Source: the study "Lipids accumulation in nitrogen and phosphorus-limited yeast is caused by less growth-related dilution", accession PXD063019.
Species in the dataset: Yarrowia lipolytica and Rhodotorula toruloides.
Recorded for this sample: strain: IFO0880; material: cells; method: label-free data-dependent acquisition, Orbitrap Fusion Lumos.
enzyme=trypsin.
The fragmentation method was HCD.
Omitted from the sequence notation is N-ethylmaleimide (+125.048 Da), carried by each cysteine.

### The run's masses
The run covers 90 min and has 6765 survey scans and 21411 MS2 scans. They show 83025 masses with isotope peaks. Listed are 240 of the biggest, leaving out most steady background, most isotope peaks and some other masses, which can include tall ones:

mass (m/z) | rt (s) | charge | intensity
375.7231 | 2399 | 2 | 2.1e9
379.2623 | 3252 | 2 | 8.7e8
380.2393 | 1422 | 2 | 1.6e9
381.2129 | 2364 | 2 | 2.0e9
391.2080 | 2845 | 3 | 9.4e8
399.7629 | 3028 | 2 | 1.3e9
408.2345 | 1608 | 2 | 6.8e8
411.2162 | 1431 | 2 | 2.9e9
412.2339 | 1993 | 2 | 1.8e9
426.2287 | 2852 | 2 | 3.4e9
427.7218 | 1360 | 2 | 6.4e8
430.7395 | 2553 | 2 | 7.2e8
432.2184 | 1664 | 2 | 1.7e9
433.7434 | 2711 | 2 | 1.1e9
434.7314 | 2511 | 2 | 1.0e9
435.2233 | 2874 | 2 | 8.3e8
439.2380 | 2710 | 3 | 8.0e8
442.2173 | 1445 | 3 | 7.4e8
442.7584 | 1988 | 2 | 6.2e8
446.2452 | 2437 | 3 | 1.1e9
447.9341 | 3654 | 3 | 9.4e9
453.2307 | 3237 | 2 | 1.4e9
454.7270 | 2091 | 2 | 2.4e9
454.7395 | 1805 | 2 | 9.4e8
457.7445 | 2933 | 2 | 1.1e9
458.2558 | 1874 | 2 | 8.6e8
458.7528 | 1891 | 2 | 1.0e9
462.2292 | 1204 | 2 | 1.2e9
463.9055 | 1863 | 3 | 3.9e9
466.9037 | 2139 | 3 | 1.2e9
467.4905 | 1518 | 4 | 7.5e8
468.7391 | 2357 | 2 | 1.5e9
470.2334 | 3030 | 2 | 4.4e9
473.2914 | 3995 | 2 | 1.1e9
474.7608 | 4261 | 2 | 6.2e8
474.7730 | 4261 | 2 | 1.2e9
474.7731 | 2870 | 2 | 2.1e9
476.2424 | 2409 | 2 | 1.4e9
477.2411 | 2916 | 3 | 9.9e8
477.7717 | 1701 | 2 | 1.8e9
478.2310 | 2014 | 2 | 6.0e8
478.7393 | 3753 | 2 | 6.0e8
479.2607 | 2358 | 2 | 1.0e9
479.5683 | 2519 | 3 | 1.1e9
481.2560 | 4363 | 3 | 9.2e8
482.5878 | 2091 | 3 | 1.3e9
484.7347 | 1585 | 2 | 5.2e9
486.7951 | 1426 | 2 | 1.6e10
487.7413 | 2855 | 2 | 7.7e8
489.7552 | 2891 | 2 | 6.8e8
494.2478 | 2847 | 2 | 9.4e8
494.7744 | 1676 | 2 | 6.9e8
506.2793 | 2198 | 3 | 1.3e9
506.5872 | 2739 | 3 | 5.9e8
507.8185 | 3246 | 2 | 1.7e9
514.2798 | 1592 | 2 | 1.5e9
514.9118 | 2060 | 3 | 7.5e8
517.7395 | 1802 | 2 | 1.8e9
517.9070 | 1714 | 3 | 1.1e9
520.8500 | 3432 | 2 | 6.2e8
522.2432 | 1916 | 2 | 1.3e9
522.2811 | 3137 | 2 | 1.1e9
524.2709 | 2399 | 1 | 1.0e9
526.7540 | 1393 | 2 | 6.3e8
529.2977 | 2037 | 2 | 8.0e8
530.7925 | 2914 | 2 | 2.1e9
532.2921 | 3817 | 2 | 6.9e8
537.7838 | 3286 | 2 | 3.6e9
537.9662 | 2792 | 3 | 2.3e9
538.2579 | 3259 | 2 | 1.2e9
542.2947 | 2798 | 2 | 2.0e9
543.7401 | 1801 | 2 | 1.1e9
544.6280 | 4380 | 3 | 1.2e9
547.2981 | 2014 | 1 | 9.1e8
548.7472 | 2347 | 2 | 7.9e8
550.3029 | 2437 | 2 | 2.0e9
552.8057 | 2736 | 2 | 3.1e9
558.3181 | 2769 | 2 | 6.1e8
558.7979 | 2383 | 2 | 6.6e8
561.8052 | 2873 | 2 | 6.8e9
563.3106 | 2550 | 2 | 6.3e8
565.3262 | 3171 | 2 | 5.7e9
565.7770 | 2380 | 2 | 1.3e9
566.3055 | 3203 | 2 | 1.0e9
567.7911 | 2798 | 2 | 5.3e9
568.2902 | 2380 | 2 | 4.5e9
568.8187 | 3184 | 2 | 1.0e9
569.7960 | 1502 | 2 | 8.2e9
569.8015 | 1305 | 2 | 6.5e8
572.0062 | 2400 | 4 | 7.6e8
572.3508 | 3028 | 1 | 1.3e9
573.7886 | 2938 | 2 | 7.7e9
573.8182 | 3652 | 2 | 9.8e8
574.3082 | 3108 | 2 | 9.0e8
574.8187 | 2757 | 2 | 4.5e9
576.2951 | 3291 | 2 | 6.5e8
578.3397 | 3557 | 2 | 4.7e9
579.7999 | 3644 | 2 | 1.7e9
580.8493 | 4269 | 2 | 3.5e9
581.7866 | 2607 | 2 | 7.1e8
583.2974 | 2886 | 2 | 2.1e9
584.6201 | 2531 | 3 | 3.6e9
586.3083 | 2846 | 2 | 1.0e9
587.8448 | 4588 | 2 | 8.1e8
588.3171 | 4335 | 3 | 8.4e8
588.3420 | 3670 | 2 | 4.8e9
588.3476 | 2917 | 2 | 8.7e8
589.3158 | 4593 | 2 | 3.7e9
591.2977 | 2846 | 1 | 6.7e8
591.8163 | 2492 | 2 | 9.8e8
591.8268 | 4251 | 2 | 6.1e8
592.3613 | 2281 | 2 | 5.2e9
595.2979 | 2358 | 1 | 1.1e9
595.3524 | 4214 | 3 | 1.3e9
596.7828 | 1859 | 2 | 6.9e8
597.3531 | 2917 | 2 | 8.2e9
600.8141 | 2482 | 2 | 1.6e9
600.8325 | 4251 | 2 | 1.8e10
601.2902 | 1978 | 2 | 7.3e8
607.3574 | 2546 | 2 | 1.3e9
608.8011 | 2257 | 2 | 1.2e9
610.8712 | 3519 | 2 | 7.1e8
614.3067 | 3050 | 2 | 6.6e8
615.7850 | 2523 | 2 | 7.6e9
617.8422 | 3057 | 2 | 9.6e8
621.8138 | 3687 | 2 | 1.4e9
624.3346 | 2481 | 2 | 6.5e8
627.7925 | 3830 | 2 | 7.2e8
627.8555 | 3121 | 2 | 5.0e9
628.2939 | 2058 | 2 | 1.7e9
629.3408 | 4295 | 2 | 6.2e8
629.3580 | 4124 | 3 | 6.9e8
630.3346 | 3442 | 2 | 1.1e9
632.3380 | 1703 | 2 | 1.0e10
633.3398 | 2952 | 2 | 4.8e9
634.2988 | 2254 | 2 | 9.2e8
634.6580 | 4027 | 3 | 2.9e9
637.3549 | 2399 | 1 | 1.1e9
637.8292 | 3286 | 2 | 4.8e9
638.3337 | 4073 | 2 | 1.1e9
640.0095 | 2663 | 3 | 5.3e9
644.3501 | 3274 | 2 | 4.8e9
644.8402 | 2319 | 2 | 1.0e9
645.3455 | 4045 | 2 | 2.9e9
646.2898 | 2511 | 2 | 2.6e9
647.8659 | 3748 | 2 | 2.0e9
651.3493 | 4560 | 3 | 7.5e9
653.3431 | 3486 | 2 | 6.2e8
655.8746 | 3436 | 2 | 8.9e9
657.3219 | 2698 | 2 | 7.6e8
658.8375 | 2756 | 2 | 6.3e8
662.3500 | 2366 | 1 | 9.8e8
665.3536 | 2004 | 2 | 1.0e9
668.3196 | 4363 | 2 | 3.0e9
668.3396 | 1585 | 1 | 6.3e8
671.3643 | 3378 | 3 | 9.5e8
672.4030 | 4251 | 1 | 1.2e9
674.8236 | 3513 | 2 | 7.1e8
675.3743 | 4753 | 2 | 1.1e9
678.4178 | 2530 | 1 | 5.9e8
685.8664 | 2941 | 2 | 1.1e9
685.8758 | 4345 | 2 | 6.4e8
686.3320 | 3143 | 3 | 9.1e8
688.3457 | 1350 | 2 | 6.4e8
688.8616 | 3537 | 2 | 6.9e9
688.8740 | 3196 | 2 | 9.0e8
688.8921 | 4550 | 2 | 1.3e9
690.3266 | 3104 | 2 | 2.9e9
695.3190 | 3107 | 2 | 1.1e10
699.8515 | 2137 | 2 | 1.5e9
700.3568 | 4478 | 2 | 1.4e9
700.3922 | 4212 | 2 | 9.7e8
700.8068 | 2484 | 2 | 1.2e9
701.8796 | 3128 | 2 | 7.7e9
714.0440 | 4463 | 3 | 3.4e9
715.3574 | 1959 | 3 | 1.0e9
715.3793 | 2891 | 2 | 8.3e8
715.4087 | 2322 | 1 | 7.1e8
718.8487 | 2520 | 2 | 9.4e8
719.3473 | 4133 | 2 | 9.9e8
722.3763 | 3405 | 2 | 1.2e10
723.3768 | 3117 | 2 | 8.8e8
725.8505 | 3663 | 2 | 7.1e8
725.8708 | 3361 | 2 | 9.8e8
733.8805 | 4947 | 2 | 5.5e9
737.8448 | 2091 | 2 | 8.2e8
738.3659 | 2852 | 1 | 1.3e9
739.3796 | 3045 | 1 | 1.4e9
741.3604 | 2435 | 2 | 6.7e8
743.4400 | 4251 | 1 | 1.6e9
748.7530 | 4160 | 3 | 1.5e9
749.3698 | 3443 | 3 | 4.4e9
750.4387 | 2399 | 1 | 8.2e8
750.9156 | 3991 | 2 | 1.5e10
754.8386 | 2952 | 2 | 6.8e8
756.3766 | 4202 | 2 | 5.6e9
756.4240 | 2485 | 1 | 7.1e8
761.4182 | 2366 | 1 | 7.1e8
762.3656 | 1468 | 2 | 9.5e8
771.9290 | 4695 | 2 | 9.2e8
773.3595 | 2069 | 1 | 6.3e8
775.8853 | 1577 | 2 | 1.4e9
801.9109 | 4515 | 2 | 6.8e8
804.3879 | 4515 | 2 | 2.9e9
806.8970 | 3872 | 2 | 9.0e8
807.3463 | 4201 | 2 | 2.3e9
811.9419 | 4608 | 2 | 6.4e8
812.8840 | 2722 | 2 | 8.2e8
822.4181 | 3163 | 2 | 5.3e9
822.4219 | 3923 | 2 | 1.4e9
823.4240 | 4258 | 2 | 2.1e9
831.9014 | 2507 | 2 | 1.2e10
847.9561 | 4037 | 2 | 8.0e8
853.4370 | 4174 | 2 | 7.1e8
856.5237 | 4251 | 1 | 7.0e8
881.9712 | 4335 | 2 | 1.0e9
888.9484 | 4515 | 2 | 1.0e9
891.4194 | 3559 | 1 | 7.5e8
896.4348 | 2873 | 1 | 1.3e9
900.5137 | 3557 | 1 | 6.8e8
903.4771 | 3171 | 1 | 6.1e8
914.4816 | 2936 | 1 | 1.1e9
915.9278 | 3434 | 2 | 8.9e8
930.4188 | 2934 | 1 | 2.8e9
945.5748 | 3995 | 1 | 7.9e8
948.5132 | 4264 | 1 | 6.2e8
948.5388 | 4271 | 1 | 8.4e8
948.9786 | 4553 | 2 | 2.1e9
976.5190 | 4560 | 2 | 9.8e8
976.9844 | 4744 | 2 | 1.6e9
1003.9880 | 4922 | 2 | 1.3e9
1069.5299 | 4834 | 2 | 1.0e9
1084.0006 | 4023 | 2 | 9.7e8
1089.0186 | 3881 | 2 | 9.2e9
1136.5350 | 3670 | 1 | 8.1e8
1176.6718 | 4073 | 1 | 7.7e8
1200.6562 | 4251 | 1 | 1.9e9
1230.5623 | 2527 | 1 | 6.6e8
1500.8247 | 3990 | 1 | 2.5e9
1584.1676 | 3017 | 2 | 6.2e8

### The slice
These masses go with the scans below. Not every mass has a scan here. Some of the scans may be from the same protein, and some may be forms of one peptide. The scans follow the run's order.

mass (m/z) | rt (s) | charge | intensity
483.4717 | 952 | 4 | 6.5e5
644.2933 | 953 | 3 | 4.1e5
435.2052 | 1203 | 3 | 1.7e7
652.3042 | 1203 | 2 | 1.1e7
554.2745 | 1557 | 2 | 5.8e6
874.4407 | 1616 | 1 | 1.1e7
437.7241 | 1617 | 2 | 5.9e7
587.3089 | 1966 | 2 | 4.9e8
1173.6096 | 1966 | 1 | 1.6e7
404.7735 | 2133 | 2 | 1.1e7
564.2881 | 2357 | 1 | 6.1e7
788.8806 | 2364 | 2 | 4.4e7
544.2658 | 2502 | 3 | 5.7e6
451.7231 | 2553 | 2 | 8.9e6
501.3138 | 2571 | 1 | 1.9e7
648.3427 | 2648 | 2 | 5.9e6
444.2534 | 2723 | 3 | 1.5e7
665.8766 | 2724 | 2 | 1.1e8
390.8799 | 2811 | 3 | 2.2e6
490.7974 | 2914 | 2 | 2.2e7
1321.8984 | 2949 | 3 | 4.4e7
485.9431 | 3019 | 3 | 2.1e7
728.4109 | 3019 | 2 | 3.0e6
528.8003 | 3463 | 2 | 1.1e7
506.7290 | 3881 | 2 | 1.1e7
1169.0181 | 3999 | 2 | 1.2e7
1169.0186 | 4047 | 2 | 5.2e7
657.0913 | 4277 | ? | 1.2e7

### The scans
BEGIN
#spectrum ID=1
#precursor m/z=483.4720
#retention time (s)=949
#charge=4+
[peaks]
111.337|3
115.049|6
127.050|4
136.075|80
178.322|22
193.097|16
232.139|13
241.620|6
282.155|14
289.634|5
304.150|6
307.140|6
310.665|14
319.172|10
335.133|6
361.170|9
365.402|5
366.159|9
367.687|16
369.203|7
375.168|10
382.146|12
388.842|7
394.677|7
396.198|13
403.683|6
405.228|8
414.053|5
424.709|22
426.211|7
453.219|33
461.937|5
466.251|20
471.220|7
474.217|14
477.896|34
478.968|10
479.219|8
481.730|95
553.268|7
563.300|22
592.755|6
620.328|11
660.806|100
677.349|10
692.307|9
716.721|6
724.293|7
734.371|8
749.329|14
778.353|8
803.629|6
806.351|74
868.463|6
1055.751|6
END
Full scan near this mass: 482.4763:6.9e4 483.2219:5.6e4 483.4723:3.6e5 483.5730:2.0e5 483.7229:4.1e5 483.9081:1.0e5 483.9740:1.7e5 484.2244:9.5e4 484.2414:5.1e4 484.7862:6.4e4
Labelled peaks:
- 115.049: int(GG)
- 136.075: immonium Y
- 232.139: y2
- 282.155: y5(2+)
- 289.634: b6(2+)
- 310.665: y6(2+)
- 335.133: int(GGYG)
- 366.159: b9-H2O(2+)
- 367.687: y8(2+)
- 369.203: y3
- 375.168: b9(2+)
- 394.677: b10-H2O(2+)
- 396.198: y9(2+)
- 403.683: b10(2+)
- 424.709: y10(2+)
- 453.219: y11(2+)
- 466.251: y4
- 478.968: p-H2O(4+)
- 479.219: p-NH3(4+)
- 481.730: y12(2+)
- 563.300: y5
- 620.328: y6
- 677.349: y7
- 692.307: b8
- 734.371: y8
- 749.329: b9
- 778.353: a10
- 806.351: b10
First choice: SRGGYGGGGGYGGGGGGGPPHGR
Probability correct: 99%

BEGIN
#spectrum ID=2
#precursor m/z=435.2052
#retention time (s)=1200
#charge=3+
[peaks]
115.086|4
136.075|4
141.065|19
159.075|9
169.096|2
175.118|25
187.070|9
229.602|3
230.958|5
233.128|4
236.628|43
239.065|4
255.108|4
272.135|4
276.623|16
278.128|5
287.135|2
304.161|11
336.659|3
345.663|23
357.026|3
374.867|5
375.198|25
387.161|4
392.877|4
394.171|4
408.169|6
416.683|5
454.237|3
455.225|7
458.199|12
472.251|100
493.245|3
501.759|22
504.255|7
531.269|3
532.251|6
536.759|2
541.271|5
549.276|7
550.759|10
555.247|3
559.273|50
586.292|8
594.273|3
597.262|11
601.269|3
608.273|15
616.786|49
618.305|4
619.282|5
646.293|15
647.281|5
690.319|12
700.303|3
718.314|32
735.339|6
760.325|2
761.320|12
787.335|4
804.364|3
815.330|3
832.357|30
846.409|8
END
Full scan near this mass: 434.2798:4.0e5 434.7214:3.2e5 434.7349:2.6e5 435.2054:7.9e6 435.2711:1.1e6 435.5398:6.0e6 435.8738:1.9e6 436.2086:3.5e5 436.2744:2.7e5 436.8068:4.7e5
Labelled peaks:
- 136.075: immonium Y
- 159.075: a2
- 169.096: int(PA)
- 175.118: y1
- 187.070: b2
- 229.602: b4(2+)
- 236.628: y4(2+)
- 272.135: int(DR)
- 278.128: b5(2+)
- 287.135: y2-NH3
- 304.161: y2
- 375.198: y3
- 387.161: int(DDR)
- 408.169: b7-NH3(2+)
- 416.683: b7(2+)
- 454.237: y4-H2O
- 455.225: y4-NH3
- 458.199: b4
- 472.251: y4
- 493.245: y8-NH3(2+)
- 501.759: y8(2+)
- 531.269: int(RPYN)
- 532.251: int(DRPY)
- 550.759: y9-NH3(2+)
- 555.247: b5
- 559.273: y9(2+)
- 586.292: y5
- 608.273: y10-NH3(2+)
- 616.786: y10(2+)
- 690.319: a6
- 700.303: b6-H2O
- 718.314: b6
- 804.364: a7
- 815.330: b7-NH3
- 832.357: b7
- 846.409: y7
First choice: ADDRPYNPAER
Probability correct: 99%

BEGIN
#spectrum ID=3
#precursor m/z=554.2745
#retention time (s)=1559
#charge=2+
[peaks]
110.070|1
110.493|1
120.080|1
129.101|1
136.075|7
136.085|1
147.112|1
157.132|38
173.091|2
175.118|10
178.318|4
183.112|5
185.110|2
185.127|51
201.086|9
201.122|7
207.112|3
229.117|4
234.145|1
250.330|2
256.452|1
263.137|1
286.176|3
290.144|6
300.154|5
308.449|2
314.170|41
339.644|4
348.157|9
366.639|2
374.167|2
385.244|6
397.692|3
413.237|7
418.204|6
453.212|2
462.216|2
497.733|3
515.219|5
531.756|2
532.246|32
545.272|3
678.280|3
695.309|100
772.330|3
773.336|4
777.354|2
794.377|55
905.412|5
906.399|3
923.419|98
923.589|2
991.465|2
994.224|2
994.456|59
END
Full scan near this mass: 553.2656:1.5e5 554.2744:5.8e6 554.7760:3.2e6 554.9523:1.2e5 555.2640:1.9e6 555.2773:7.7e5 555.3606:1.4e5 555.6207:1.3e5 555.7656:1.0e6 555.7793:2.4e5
Labelled peaks:
- 136.075: immonium Y
- 157.132: a2
- 173.091: int(AE-CO)
- 175.118: y1
- 185.127: b2
- 201.086: int(AE)
- 201.122: int(EV-CO)
- 229.117: int(EV)
- 263.137: int(VY)
- 286.176: a3
- 290.144: y2
- 300.154: int(AEV)
- 314.170: b3
- 339.644: y5-NH3(2+)
- 348.157: y5(2+)
- 385.244: a4
- 397.692: y6(2+)
- 413.237: b4
- 418.204: y3
- 453.212: y7-H2O(2+)
- 462.216: y7(2+)
- 497.733: y8(2+)
- 515.219: y4-NH3
- 532.246: y4
- 545.272: p-H2O(2+)
- 678.280: y5-NH3
- 695.309: y5
- 777.354: y6-NH3
- 794.377: y6
- 905.412: y7-H2O
- 906.399: y7-NH3
- 923.419: y7
- 994.456: y8
First choice: IAEVYNQDR
Probability correct: 99%

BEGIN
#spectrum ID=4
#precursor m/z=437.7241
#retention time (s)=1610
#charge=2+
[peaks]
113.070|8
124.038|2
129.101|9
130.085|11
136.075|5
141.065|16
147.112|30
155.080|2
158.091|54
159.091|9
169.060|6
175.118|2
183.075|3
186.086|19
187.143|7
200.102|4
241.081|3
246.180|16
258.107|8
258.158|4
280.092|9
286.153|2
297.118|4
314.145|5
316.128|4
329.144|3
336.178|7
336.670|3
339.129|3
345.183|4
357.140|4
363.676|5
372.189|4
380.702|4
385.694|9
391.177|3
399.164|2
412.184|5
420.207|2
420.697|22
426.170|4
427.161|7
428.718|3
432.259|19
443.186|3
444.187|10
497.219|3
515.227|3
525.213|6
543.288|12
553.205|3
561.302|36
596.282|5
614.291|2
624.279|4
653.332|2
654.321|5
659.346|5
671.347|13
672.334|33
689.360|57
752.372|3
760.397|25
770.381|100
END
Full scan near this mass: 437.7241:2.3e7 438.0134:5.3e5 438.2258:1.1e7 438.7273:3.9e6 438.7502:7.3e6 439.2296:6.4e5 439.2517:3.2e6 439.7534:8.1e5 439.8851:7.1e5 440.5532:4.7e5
Labelled peaks:
- 129.101: y1-H2O
- 130.085: y1-NH3
- 147.112: y1
- 158.091: a2
- 159.091: immonium W
- 169.060: b2-NH3
- 186.086: b2
- 200.102: int(AQ)
- 246.180: y2
- 258.107: int(QE)
- 286.153: a3
- 297.118: b3-NH3
- 314.145: b3
- 316.128: int(EW)
- 329.144: int(AQE)
- 336.178: y5-H2O(2+)
- 336.670: y5-NH3(2+)
- 345.183: y5(2+)
- 372.189: y6-NH3(2+)
- 380.702: y6(2+)
- 428.718: p-H2O(2+)
- 432.259: y3
- 443.186: b4
- 444.187: int(QEW)
- 515.227: int(AQEW)
- 543.288: y4-H2O
- 561.302: y4
- 671.347: y5-H2O
- 672.334: y5-NH3
- 689.360: y5
- 760.397: y6
First choice: NAQEWVK
Probability correct: 99%

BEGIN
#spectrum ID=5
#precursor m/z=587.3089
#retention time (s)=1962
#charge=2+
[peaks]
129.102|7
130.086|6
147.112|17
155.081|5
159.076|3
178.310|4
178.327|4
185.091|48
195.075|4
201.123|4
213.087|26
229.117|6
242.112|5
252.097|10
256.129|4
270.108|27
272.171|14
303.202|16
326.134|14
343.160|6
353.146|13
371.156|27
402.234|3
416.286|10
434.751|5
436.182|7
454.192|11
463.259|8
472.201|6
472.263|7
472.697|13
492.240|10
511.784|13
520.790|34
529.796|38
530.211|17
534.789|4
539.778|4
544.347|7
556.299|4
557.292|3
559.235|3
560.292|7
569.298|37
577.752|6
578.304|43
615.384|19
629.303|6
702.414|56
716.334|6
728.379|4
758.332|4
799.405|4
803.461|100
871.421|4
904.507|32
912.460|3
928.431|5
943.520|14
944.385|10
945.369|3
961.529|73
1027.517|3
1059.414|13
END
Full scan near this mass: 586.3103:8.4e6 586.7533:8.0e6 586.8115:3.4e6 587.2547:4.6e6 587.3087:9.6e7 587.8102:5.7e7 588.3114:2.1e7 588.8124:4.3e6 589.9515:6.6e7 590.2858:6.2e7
Labelled peaks:
- 129.102: y1-H2O
- 130.086: y1-NH3
- 147.112: y1
- 155.081: int(PG)
- 159.076: int(GT)
- 185.091: a2
- 195.075: b2-H2O
- 213.087: b2
- 242.112: a3
- 252.097: b3-H2O
- 256.129: int(PGT)
- 270.108: b3
- 303.202: y3
- 343.160: a4
- 353.146: b4-H2O
- 371.156: b4
- 402.234: y8(2+)
- 416.286: y4
- 454.192: b5-H2O
- 472.201: b5
- 472.263: y10-H2O(2+)
- 520.790: y11-H2O(2+)
- 529.796: y11(2+)
- 544.347: y5
- 559.235: b6
- 578.304: p-H2O(2+)
- 615.384: y6
- 702.414: y7
- 758.332: b8
- 803.461: y8
- 871.421: b9
- 904.507: y9
- 928.431: b10
- 943.520: y10-H2O
- 961.529: y10
First choice: DPGTTSAQLGVK
Probability correct: 99%

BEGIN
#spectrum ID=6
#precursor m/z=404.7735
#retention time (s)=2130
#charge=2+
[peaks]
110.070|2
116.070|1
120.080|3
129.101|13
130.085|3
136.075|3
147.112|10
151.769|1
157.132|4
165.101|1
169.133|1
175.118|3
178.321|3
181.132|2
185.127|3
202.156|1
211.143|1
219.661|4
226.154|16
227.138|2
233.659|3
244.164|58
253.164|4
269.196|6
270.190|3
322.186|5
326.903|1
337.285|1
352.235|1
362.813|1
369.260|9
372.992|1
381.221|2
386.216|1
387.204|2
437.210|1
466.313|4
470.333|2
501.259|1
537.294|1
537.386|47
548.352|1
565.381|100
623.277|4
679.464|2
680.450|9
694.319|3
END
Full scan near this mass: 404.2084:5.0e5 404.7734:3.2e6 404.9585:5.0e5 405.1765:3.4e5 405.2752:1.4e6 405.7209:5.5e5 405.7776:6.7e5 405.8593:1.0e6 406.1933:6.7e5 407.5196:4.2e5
Labelled peaks:
- 129.101: y1-H2O
- 130.085: y1-NH3
- 147.112: y1
- 226.154: y2-H2O
- 227.138: y2-NH3
- 233.659: b4(2+)
- 244.164: y2
- 253.164: b2-NH3
- 270.190: b2
- 352.235: b3-NH3
- 369.260: b3
- 466.313: b4
- 537.386: a5
- 548.352: b5-NH3
- 565.381: b5
First choice: LRVPVPK
Probability correct: 95%

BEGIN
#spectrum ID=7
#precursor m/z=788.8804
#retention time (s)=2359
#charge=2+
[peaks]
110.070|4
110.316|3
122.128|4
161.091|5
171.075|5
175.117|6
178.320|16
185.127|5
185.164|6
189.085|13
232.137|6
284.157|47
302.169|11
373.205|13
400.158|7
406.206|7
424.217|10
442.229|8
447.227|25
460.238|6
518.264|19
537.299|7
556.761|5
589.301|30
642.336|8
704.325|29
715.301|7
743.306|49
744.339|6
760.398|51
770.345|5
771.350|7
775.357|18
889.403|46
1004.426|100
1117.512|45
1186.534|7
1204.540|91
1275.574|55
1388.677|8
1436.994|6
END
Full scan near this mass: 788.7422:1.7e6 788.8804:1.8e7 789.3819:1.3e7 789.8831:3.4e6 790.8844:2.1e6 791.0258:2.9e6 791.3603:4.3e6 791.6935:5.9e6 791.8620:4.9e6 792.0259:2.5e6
Labelled peaks:
- 161.091: a2
- 171.075: b2-H2O
- 175.117: y1
- 185.127: int(IA)
- 189.085: b2
- 232.137: y2
- 284.157: b3-H2O
- 302.169: b3
- 373.205: b4
- 442.229: b5-H2O
- 447.227: y5
- 460.238: b5
- 518.264: y6
- 589.301: y7
- 704.325: y8
- 775.357: y9
- 889.403: y10
- 1004.426: y11
- 1117.512: y12
- 1186.534: y13-H2O
- 1204.540: y13
- 1275.574: y14
- 1388.677: y15
First choice: STIASLDNADAAGGTGR
Probability correct: 99%

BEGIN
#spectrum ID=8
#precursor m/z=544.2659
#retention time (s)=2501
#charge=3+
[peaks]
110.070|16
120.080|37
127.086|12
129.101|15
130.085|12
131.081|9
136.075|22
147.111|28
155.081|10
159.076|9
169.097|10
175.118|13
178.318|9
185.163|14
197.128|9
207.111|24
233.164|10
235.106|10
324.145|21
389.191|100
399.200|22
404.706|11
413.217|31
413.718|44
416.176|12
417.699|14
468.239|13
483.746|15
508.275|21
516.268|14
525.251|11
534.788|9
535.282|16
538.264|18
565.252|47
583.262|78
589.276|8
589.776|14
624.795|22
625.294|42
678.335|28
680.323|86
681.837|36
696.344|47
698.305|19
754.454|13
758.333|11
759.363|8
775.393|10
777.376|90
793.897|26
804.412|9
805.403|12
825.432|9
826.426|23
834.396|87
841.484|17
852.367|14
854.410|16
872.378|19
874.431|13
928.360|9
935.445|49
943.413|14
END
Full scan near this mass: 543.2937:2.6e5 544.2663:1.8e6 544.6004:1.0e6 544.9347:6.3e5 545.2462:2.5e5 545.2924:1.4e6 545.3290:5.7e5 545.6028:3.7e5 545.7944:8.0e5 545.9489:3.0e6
Labelled peaks:
- 110.070: immonium H
- 127.086: int(GP-CO)
- 129.101: y1-H2O
- 130.085: y1-NH3
- 131.081: int(TG-CO)
- 136.075: immonium Y
- 147.111: y1
- 155.081: int(GP)
- 159.076: int(TG)
- 207.111: int(AY-CO)
- 235.106: int(AY)
- 324.145: b2
- 389.191: y7(2+)
- 399.200: b7(2+)
- 417.699: y8(2+)
- 468.239: y4
- 538.264: p-H2O(3+)
- 565.252: b5-H2O
- 583.262: b5
- 678.335: b6-H2O
- 680.323: y6
- 696.344: b6
- 759.363: y7-H2O
- 777.376: y7
- 834.396: y8
- 854.410: b8
- 935.445: y9
First choice: HWTGTITGPPDSAYK
Probability correct: 99%

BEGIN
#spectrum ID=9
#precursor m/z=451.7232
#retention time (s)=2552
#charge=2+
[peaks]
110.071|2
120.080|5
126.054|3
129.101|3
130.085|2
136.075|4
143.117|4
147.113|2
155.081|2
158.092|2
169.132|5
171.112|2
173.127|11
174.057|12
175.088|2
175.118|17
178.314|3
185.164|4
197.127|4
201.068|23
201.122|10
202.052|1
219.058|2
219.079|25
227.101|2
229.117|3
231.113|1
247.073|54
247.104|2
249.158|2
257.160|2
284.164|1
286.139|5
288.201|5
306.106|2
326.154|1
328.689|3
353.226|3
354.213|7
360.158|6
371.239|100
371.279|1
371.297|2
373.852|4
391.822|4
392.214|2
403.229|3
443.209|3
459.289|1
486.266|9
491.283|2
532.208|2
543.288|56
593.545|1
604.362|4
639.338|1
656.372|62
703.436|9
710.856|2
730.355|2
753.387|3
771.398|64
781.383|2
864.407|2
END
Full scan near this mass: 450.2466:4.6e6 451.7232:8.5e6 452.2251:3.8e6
Labelled peaks:
- 143.117: int(LG-CO)
- 158.092: y1-NH3
- 169.132: int(PV-CO)
- 171.112: int(LG)
- 175.118: y1
- 197.127: int(PV)
- 219.079: a2
- 229.117: int(DL)
- 247.073: b2
- 257.160: y2-NH3
- 286.139: int(DLG)
- 328.689: y6(2+)
- 353.226: y3-H2O
- 354.213: y3-NH3
- 360.158: b3
- 371.239: y3
- 443.209: p-NH3(2+)
- 486.266: y4
- 532.208: b5
- 543.288: y5
- 639.338: y6-NH3
- 656.372: y6
- 753.387: y7-H2O
- 771.398: y7
First choice: MDLGDPVR
Probability correct: 99%
Probably co-isolated: SIVLVSASK/2 at m/z 452.28, with y1 147.113, b2 201.122, y4 392.214, y5 491.283, y6 604.362, y7 703.436

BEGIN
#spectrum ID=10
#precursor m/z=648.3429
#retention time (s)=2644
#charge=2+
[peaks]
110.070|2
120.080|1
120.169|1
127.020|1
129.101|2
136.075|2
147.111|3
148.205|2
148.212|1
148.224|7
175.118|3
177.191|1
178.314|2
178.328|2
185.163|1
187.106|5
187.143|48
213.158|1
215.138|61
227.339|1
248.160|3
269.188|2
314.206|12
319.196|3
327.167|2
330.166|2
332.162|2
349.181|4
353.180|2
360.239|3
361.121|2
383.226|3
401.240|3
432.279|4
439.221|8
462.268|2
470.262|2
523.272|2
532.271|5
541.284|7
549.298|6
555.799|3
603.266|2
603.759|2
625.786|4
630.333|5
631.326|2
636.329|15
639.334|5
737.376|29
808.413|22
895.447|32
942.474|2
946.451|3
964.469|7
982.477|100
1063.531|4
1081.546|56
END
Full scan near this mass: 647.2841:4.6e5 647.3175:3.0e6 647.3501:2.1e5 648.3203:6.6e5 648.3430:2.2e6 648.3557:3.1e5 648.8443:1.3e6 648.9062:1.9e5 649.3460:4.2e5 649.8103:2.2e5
Labelled peaks:
- 175.118: y1
- 185.163: int(LV-CO)
- 187.106: int(VS)
- 187.143: a2
- 213.158: int(LV)
- 215.138: b2
- 314.206: b3
- 349.181: y3
- 383.226: b4-H2O
- 401.240: b4
- 439.221: y9-H2O(2+)
- 462.268: y4
- 470.262: b5-H2O
- 532.271: y5-NH3
- 549.298: y5
- 636.329: y6
- 639.334: p-H2O(2+)
- 737.376: y7
- 808.413: y8
- 895.447: y9
- 964.469: y10-H2O
- 982.477: y10
- 1063.531: y11-H2O
- 1081.546: y11
First choice: TLVSSATSSLSSR
Probability correct: 99%

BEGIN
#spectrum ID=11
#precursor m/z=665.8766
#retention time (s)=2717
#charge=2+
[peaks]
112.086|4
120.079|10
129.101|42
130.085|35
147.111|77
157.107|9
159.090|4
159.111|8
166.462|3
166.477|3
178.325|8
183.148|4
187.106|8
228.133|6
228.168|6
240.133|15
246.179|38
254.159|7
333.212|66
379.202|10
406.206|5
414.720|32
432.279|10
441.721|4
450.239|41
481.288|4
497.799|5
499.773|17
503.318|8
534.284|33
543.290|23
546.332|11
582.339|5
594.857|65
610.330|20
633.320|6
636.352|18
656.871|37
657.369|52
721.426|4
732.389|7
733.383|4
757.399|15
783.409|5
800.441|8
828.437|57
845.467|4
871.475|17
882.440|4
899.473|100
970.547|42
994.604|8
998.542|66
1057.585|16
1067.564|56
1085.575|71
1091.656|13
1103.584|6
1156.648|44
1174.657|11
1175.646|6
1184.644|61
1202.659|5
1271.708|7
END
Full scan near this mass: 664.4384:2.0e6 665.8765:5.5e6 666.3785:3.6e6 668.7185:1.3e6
Labelled peaks:
- 112.086: immonium R-NH3
- 120.079: immonium F
- 129.101: y1-H2O
- 130.085: y1-NH3
- 147.111: y1
- 159.111: int(VS-CO)
- 187.106: int(VS)
- 228.133: int(LN)
- 228.168: y2-H2O
- 246.179: y2
- 254.159: b2
- 333.212: y3
- 379.202: b6(2+)
- 406.206: b7-NH3(2+)
- 414.720: b7(2+)
- 432.279: y4
- 441.721: b8-NH3(2+)
- 450.239: b8(2+)
- 481.288: b4
- 499.773: b9(2+)
- 503.318: y5
- 534.284: b10-H2O(2+)
- 543.290: b10(2+)
- 582.339: a5
- 610.330: b5
- 656.871: p-H2O(2+)
- 657.369: p-NH3(2+)
- 721.426: y7
- 757.399: b6
- 800.441: a7
- 828.437: b7
- 871.475: a8
- 882.440: b8-NH3
- 899.473: b8
- 970.547: a9
- 998.542: b9
- 1067.564: b10-H2O
- 1085.575: b10
- 1156.648: y11-H2O
- 1174.657: y11
- 1184.644: b11
First choice: RPLNEFAAVSVK
Probability correct: 99%

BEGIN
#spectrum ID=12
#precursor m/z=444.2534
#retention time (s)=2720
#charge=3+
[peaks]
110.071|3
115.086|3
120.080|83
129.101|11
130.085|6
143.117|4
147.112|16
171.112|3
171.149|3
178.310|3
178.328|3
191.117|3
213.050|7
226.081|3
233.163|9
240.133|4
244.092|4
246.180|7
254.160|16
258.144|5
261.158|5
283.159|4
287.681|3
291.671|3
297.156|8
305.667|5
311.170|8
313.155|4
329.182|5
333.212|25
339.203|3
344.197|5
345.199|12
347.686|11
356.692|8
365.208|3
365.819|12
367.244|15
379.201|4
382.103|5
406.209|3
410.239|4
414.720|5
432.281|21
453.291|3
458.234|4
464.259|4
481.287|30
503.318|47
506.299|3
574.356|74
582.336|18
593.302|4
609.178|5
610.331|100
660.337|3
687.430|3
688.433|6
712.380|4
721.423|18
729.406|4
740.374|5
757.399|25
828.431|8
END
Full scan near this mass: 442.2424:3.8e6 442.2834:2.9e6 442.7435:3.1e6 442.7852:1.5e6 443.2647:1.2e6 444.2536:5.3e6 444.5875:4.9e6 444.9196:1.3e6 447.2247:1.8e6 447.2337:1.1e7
The same neutral mass as scan 11, in a different charge state and at about the same time. Recurring here: scan 11's b7, b7(2+), y1, y2, y3, y4, y5 and y7.
Labelled peaks:
- 120.080: immonium F
- 129.101: y1-H2O
- 130.085: y1-NH3
- 143.117: int(AV-CO)
- 147.112: y1
- 171.112: int(AV)
- 226.081: int(NE-H2O)
- 240.133: int(AVS-H2O)
- 244.092: int(NE)
- 246.180: y2
- 254.160: b2
- 258.144: int(AVS)
- 287.681: y6(2+)
- 297.156: b5-NH3(2+)
- 305.667: b5(2+)
- 329.182: int(AAVS)
- 333.212: y3
- 367.244: b3
- 379.201: b6(2+)
- 406.209: b7-NH3(2+)
- 414.720: b7(2+)
- 432.281: y4
- 453.291: a4
- 464.259: b4-NH3
- 481.287: b4
- 503.318: y5
- 574.356: y6
- 582.336: a5
- 593.302: b5-NH3
- 610.331: b5
- 721.423: y7
- 729.406: a6
- 740.374: b6-NH3
- 757.399: b6
- 828.431: b7
First choice: RPLNEFAAVSVK
Probability correct: 99%

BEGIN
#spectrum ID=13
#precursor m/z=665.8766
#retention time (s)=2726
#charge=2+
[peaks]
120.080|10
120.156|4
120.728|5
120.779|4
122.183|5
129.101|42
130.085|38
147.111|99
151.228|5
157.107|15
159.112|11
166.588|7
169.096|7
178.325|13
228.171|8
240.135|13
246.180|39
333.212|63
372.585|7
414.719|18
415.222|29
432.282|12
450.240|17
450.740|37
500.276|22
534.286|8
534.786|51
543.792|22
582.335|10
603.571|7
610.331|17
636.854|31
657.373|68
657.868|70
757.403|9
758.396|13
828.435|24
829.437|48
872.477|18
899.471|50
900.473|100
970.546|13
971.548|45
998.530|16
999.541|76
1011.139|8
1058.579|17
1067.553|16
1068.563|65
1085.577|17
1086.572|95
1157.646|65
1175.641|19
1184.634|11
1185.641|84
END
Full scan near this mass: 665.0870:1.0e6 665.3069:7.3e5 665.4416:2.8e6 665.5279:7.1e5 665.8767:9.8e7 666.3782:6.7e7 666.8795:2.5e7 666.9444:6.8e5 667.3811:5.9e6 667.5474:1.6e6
The same precursor as scan 11 and at about the same time. The peaks in common include scan 11's b8(2+), b9, b10, b11, y1, y2, y3 and y4.
Labelled peaks:
- 120.080: immonium F
- 129.101: y1-H2O
- 130.085: y1-NH3
- 147.111: y1
- 228.171: y2-H2O
- 246.180: y2
- 333.212: y3
- 414.719: b7(2+)
- 432.282: y4
- 450.240: b8(2+)
- 534.286: b10-H2O(2+)
- 534.786: b10-NH3(2+)
- 582.335: a5
- 610.331: b5
- 657.373: p-NH3(2+)
- 757.403: b6
- 828.435: b7
- 899.471: b8
- 970.546: a9
- 998.530: b9
- 1067.553: b10-H2O
- 1068.563: b10-NH3
- 1085.577: b10
- 1184.634: b11
First choice: RPLNEFAAVSVK
Probability correct: 99%

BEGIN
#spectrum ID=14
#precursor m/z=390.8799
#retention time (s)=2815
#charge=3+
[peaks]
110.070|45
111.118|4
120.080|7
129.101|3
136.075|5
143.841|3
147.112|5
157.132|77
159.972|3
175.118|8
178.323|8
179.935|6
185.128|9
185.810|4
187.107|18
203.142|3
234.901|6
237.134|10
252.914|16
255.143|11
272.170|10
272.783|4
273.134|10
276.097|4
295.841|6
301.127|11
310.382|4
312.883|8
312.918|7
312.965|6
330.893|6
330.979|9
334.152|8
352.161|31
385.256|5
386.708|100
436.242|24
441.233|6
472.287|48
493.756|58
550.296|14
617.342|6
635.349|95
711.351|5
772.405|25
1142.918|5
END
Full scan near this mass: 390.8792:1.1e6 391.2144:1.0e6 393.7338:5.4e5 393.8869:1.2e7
Labelled peaks:
- 110.070: immonium H
- 136.075: immonium Y
- 157.132: a2
- 175.118: y1
- 185.128: b2
- 237.134: int(VH)
- 255.143: y2-NH3
- 272.170: y2
- 273.134: int(HY-CO)
- 301.127: int(HY)
- 352.161: int(DVH)
- 385.256: y3
- 386.708: y6(2+)
- 436.242: y7(2+)
- 441.233: b8-H2O(2+)
- 472.287: y4
- 493.756: y8(2+)
- 550.296: y9(2+)
- 617.342: y5-H2O
- 635.349: y5
- 772.405: y6
First choice: AIDVHYSLPR
Probability correct: 99%

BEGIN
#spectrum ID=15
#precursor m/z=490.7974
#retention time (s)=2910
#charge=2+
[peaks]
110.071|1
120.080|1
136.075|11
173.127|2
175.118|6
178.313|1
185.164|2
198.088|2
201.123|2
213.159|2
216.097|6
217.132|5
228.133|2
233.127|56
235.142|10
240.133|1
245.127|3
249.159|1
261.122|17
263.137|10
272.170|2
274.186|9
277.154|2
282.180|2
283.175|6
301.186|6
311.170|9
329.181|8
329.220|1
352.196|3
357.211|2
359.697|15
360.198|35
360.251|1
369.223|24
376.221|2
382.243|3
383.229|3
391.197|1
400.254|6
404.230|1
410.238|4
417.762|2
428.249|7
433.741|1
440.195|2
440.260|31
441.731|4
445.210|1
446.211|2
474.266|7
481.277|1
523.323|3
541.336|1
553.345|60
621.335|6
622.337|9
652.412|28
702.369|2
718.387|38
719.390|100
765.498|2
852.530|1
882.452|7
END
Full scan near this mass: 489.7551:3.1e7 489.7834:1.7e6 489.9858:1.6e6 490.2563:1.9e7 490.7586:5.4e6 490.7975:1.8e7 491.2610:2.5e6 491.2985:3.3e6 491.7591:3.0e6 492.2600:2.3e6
Labelled peaks:
- 175.118: y1
- 198.088: b3-H2O
- 216.097: b3
- 272.170: y2
- 282.180: int(LAP)
- 301.186: a4
- 311.170: b4-H2O
- 329.181: b4
- 352.196: y3-NH3
- 357.211: int(GSLV)
- 369.223: y3
- 400.254: a5
- 410.238: b5-H2O
- 417.762: y8-H2O(2+)
- 428.249: b5
- 440.260: y4
- 523.323: b6-H2O
- 541.336: b6
- 553.345: y5
- 652.412: y6
- 765.498: y7
- 852.530: y8
First choice: AGSLVLAPPR
Probability correct: 99%

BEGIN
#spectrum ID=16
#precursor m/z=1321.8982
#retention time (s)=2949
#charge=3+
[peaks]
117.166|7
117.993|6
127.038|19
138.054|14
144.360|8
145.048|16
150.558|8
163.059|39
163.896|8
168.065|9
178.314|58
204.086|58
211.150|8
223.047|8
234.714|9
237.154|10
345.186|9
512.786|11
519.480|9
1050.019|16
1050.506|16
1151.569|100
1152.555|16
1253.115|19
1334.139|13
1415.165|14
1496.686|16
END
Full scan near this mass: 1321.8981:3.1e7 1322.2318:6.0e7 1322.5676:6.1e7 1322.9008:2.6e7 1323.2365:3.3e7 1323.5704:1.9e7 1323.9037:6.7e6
Labelled peaks: -
First choice: no peptide assigned

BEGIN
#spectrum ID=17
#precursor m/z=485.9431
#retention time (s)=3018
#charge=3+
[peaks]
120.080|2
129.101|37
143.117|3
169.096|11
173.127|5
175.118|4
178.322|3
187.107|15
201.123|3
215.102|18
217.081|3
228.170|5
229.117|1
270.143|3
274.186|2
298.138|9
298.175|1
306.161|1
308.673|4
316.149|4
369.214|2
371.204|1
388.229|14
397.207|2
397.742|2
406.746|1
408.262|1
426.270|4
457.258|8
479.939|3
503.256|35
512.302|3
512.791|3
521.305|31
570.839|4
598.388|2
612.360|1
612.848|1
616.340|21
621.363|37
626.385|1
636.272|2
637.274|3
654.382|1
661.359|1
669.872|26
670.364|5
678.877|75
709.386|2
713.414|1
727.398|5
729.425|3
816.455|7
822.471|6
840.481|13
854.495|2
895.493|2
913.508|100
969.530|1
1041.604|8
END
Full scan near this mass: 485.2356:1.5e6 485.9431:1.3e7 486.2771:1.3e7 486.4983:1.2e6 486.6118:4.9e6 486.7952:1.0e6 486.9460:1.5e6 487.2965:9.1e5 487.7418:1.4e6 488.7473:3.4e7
Labelled peaks:
- 173.127: int(TV-CO)
- 175.118: y1
- 187.107: a2
- 201.123: int(TV)
- 215.102: b2
- 217.081: int(DT)
- 228.170: int(VK)
- 229.117: int(LD)
- 274.186: y2
- 298.138: b3-H2O
- 298.175: int(PSL)
- 308.673: y5(2+)
- 316.149: b3
- 371.204: y3-NH3
- 388.229: y3
- 397.207: b4-H2O
- 426.270: int(TVKP)
- 457.258: y8(2+)
- 479.939: p-H2O(3+)
- 503.256: y4
- 512.302: y9-H2O(2+)
- 512.791: y9-NH3(2+)
- 521.305: y9(2+)
- 570.839: y10(2+)
- 612.360: y11-H2O(2+)
- 612.848: y11-NH3(2+)
- 616.340: y5
- 621.363: y11(2+)
- 669.872: y12-H2O(2+)
- 670.364: y12-NH3(2+)
- 678.877: y12(2+)
- 709.386: b7-H2O
- 727.398: b7
- 729.425: y6
- 816.455: y7
- 822.471: b8-H2O
- 840.481: b8
- 895.493: y8-H2O
- 913.508: y8
- 1041.604: y9
First choice: VDTVKPSLLDNVR
Probability correct: 99%

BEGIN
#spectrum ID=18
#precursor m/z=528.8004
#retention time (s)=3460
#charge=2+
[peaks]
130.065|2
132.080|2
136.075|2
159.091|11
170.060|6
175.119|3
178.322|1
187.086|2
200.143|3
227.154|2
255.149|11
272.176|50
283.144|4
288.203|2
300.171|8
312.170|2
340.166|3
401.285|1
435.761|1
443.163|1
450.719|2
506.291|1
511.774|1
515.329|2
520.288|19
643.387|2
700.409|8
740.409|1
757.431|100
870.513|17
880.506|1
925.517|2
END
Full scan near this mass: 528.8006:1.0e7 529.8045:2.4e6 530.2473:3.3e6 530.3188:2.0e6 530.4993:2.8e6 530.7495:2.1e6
Labelled peaks:
- 159.091: immonium W
- 175.119: y1
- 272.176: a2
- 288.203: y2
- 300.171: b2
- 401.285: y3
- 435.761: y8(2+)
- 515.329: y4
- 520.288: p-NH3(2+)
- 643.387: y5
- 700.409: y6
- 740.409: y7-NH3
- 757.431: y7
- 870.513: y8
First choice: WIGGQNLLR
Probability correct: 99%

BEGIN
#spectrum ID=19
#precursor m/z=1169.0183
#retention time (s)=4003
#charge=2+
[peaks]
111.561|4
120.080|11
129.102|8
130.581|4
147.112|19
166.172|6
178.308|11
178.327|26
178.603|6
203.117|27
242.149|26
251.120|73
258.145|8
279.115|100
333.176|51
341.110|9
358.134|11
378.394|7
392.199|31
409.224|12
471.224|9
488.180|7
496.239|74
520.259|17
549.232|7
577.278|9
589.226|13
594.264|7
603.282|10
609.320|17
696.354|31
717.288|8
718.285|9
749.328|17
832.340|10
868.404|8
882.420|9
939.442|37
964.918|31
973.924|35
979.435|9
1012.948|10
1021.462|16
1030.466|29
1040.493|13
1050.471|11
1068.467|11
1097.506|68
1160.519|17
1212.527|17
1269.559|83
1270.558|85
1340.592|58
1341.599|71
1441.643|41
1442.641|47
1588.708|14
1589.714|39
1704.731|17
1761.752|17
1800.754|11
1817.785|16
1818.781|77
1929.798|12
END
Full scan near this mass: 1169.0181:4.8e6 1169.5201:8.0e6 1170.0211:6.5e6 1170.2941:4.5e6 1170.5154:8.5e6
Labelled peaks:
- 120.080: immonium F
- 129.102: y1-H2O
- 147.112: y1
- 242.149: int(IQ)
- 251.120: a2
- 258.145: y2-H2O
- 279.115: b2
- 333.176: y3
- 358.134: int(QGGD)
- 392.199: b3
- 496.239: y4
- 520.259: b4
- 577.278: b5
- 609.320: y5
- 696.354: y6
- 749.328: b7
- 882.420: y8
- 939.442: y9
- 964.918: y20-NH3(2+)
- 979.435: b9-H2O
- 1021.462: y21-NH3(2+)
- 1040.493: y10
- 1050.471: b10-H2O
- 1068.467: b10
- 1097.506: y11
- 1160.519: p-NH3(2+)
- 1212.527: y12
- 1269.559: y13
- 1270.558: y13+i
- 1340.592: y14
- 1341.599: y14+i
- 1441.643: y15
- 1442.641: y15+i
- 1588.708: y16
- 1800.754: y19-NH3
- 1817.785: y19
First choice: FMIQGGDFTAGN[+0.9840]GTGGESIYGEK
Probability correct: 99%

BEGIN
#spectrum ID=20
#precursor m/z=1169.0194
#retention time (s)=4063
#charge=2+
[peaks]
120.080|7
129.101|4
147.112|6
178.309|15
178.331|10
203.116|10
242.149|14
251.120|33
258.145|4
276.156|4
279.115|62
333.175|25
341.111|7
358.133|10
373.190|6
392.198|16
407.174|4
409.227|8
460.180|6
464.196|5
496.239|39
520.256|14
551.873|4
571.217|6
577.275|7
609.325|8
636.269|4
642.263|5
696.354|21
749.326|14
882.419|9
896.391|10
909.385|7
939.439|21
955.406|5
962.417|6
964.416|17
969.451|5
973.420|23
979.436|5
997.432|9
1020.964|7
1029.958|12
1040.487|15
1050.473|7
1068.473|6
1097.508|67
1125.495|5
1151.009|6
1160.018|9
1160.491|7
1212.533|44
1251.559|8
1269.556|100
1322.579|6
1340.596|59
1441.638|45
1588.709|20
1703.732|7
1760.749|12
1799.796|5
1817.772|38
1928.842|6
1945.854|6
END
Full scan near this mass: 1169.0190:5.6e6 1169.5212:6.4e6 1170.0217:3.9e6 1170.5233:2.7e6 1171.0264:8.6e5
The same precursor as scan 19. Shared peaks include that scan's y10, y11, y12, y13, y14, y15, y16 and y19.
Labelled peaks:
- 120.080: immonium F
- 129.101: y1-H2O
- 147.112: y1
- 242.149: int(IQ)
- 251.120: a2
- 258.145: y2-H2O
- 276.156: y2
- 279.115: b2
- 333.175: y3
- 358.133: int(QGGD)
- 373.190: int(MIQ)
- 392.198: b3
- 496.239: y4
- 520.256: b4
- 577.275: b5
- 609.325: y5
- 696.354: y6
- 749.326: b7
- 882.419: y8
- 896.391: b8
- 909.385: y19(2+)
- 939.439: y9
- 964.416: y20-H2O(2+)
- 969.451: a9
- 973.420: y20(2+)
- 979.436: b9-H2O
- 997.432: b9
- 1020.964: y21-H2O(2+)
- 1029.958: y21(2+)
- 1040.487: y10
- 1050.473: b10-H2O
- 1068.473: b10
- 1097.508: y11
- 1125.495: b11
- 1160.018: p-H2O(2+)
- 1160.491: p-NH3(2+)
- 1212.533: y12
- 1269.556: y13
- 1322.579: y14-H2O
- 1340.596: y14
- 1441.638: y15
- 1588.709: y16
- 1703.732: y17
- 1760.749: y18
- 1817.772: y19
- 1945.854: y20
First choice: FMIQGGDFTAGN[+0.9840]GTGGESIYGEK
Probability correct: 99%

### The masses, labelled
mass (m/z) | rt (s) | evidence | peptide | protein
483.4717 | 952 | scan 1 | SRGGYGGGGGYGGGGGGGPPHGR | BY PROTMAP: gi|472582406|gb|EMS20092.1| RNA recognition motif domain containing protein [Rhodosporidium toruloides NP11] gi|647402466|emb|CDR48722.1| RHTO0S19e03246g1_1 [Rhodosporidium toruloides] (A0A0K3CQ26)
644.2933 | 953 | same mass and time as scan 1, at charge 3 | SRGGYGGGGGYGGGGGGGPPHGR | BY PROTMAP: gi|472582406|gb|EMS20092.1| RNA recognition motif domain containing protein [Rhodosporidium toruloides NP11] gi|647402466|emb|CDR48722.1| RHTO0S19e03246g1_1 [Rhodosporidium toruloides] (A0A0K3CQ26)
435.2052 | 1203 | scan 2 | ADDRPYNPAER | BY PROTMAP: gi|472582406|gb|EMS20092.1| RNA recognition motif domain containing protein [Rhodosporidium toruloides NP11] gi|647402466|emb|CDR48722.1| RHTO0S19e03246g1_1 [Rhodosporidium toruloides] (A0A0K3CQ26)
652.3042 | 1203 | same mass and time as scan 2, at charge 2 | ADDRPYNPAER | BY PROTMAP: gi|472582406|gb|EMS20092.1| RNA recognition motif domain containing protein [Rhodosporidium toruloides NP11] gi|647402466|emb|CDR48722.1| RHTO0S19e03246g1_1 [Rhodosporidium toruloides] (A0A0K3CQ26)
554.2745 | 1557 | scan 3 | IAEVYNQDR | E2 ubiquitin-conjugating enzyme (A0A2T0A7K9)
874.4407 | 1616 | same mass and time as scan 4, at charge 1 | NAQEWVK | E2 ubiquitin-conjugating enzyme (A0A2T0A7K9)
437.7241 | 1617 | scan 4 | NAQEWVK | E2 ubiquitin-conjugating enzyme (A0A2T0A7K9)
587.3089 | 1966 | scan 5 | DPGTTSAQLGVK | peptidylprolyl isomerase (A0A0K3C6W1)
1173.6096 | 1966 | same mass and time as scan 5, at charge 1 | DPGTTSAQLGVK | peptidylprolyl isomerase (A0A0K3C6W1)
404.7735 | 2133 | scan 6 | LRVPVPK | RHTO0S02e08504g1_1 (A0A061AIH2)
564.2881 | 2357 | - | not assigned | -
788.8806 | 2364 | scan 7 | STIASLDNADAAGGTGR | BY PROTMAP: gi|342319140|gb|EGU11091.1| putative Clathrin-coated vesicle protein [Rhodotorula glutinis ATCC 204091] (A0A0K3C9Z6)
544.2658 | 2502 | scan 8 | HWTGTITGPPDSAYK | E2 ubiquitin-conjugating enzyme (A0A2T0A7K9)
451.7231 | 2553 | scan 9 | MDLGDPVR | BY PROTMAP: gi|472582406|gb|EMS20092.1| RNA recognition motif domain containing protein [Rhodosporidium toruloides NP11] gi|647402466|emb|CDR48722.1| RHTO0S19e03246g1_1 [Rhodosporidium toruloides] (A0A0K3CQ26)
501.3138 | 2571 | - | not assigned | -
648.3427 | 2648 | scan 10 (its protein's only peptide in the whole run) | TLVSSATSSLSSR | Proteophosphoglycan ppg4 (A0A0K3CQC2) (rests on one peptide)
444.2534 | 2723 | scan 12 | RPLNEFAAVSVK | RHTO0S02e08504g1_1 (A0A061AIH2)
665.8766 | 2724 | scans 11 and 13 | RPLNEFAAVSVK | RHTO0S02e08504g1_1 (A0A061AIH2)
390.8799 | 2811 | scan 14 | AIDVHYSLPR | BY PROTMAP: gi|472582406|gb|EMS20092.1| RNA recognition motif domain containing protein [Rhodosporidium toruloides NP11] gi|647402466|emb|CDR48722.1| RHTO0S19e03246g1_1 [Rhodosporidium toruloides] (A0A0K3CQ26)
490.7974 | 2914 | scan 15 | AGSLVLAPPR | BY PROTMAP: gi|342319140|gb|EGU11091.1| putative Clathrin-coated vesicle protein [Rhodotorula glutinis ATCC 204091] (A0A0K3C9Z6)
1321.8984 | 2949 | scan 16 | not assigned | -
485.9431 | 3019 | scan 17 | VDTVKPSLLDNVR | RHTO0S02e08504g1_1 (A0A061AIH2)
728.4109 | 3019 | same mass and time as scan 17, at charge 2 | VDTVKPSLLDNVR | RHTO0S02e08504g1_1 (A0A061AIH2)
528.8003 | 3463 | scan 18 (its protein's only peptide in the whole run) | WIGGQNLLR | BY PROTMAP: gi|647403607|emb|CDR49705.1| RHTO0S30e00650g1_1 [Rhodosporidium toruloides] (A0A0K3CF26) (rests on one peptide)
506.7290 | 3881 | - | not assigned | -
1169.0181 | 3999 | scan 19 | FMIQGGDFTAGN[+0.9840]GTGGESIYGEK | peptidylprolyl isomerase (A0A0K3C6W1)
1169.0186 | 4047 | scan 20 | FMIQGGDFTAGN[+0.9840]GTGGESIYGEK | peptidylprolyl isomerase (A0A0K3C6W1)
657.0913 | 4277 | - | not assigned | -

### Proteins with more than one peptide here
- Scans 1, 2, 9 and 14: 4 peptides of BY PROTMAP: gi|472582406|gb|EMS20092.1| RNA recognition motif domain containing protein [Rhodosporidium toruloides NP11] gi|647402466|emb|CDR48722.1| RHTO0S19e03246g1_1 [Rhodosporidium toruloides] (FGENESH: predicted gene_13.271, A0A0K3CQ26). These scans cover residues 99-132, 138-145 and 235-244 of its 530 residues.
- Scans 3, 4 and 8: 3 peptides of E2 ubiquitin-conjugating enzyme (AAT19DRAFT_15546, A0A2T0A7K9). These scans cover residues 34-48, 126-134 and 140-146 of its 150 residues.
- Scans 5, 19 and 20: 2 peptides of peptidylprolyl isomerase (FGENESH: predicted gene_1.61, A0A0K3C6W1). These scans cover residues 67-89 and 273-284 of its 374 residues.
- Scans 6, 11, 12, 13 and 17: 3 peptides of RHTO0S02e08504g1_1 (RHTO0S_02e08504g, A0A061AIH2). These scans cover residues 132-144, 152-163 and 202-208 of its 289 residues.
- Scans 7 and 15: 2 peptides of BY PROTMAP: gi|342319140|gb|EGU11091.1| putative Clathrin-coated vesicle protein [Rhodotorula glutinis ATCC 204091] (FGENESH: predicted gene_3.5, A0A0K3C9Z6). These scans cover residues 25-34 and 835-851 of its 2945 residues.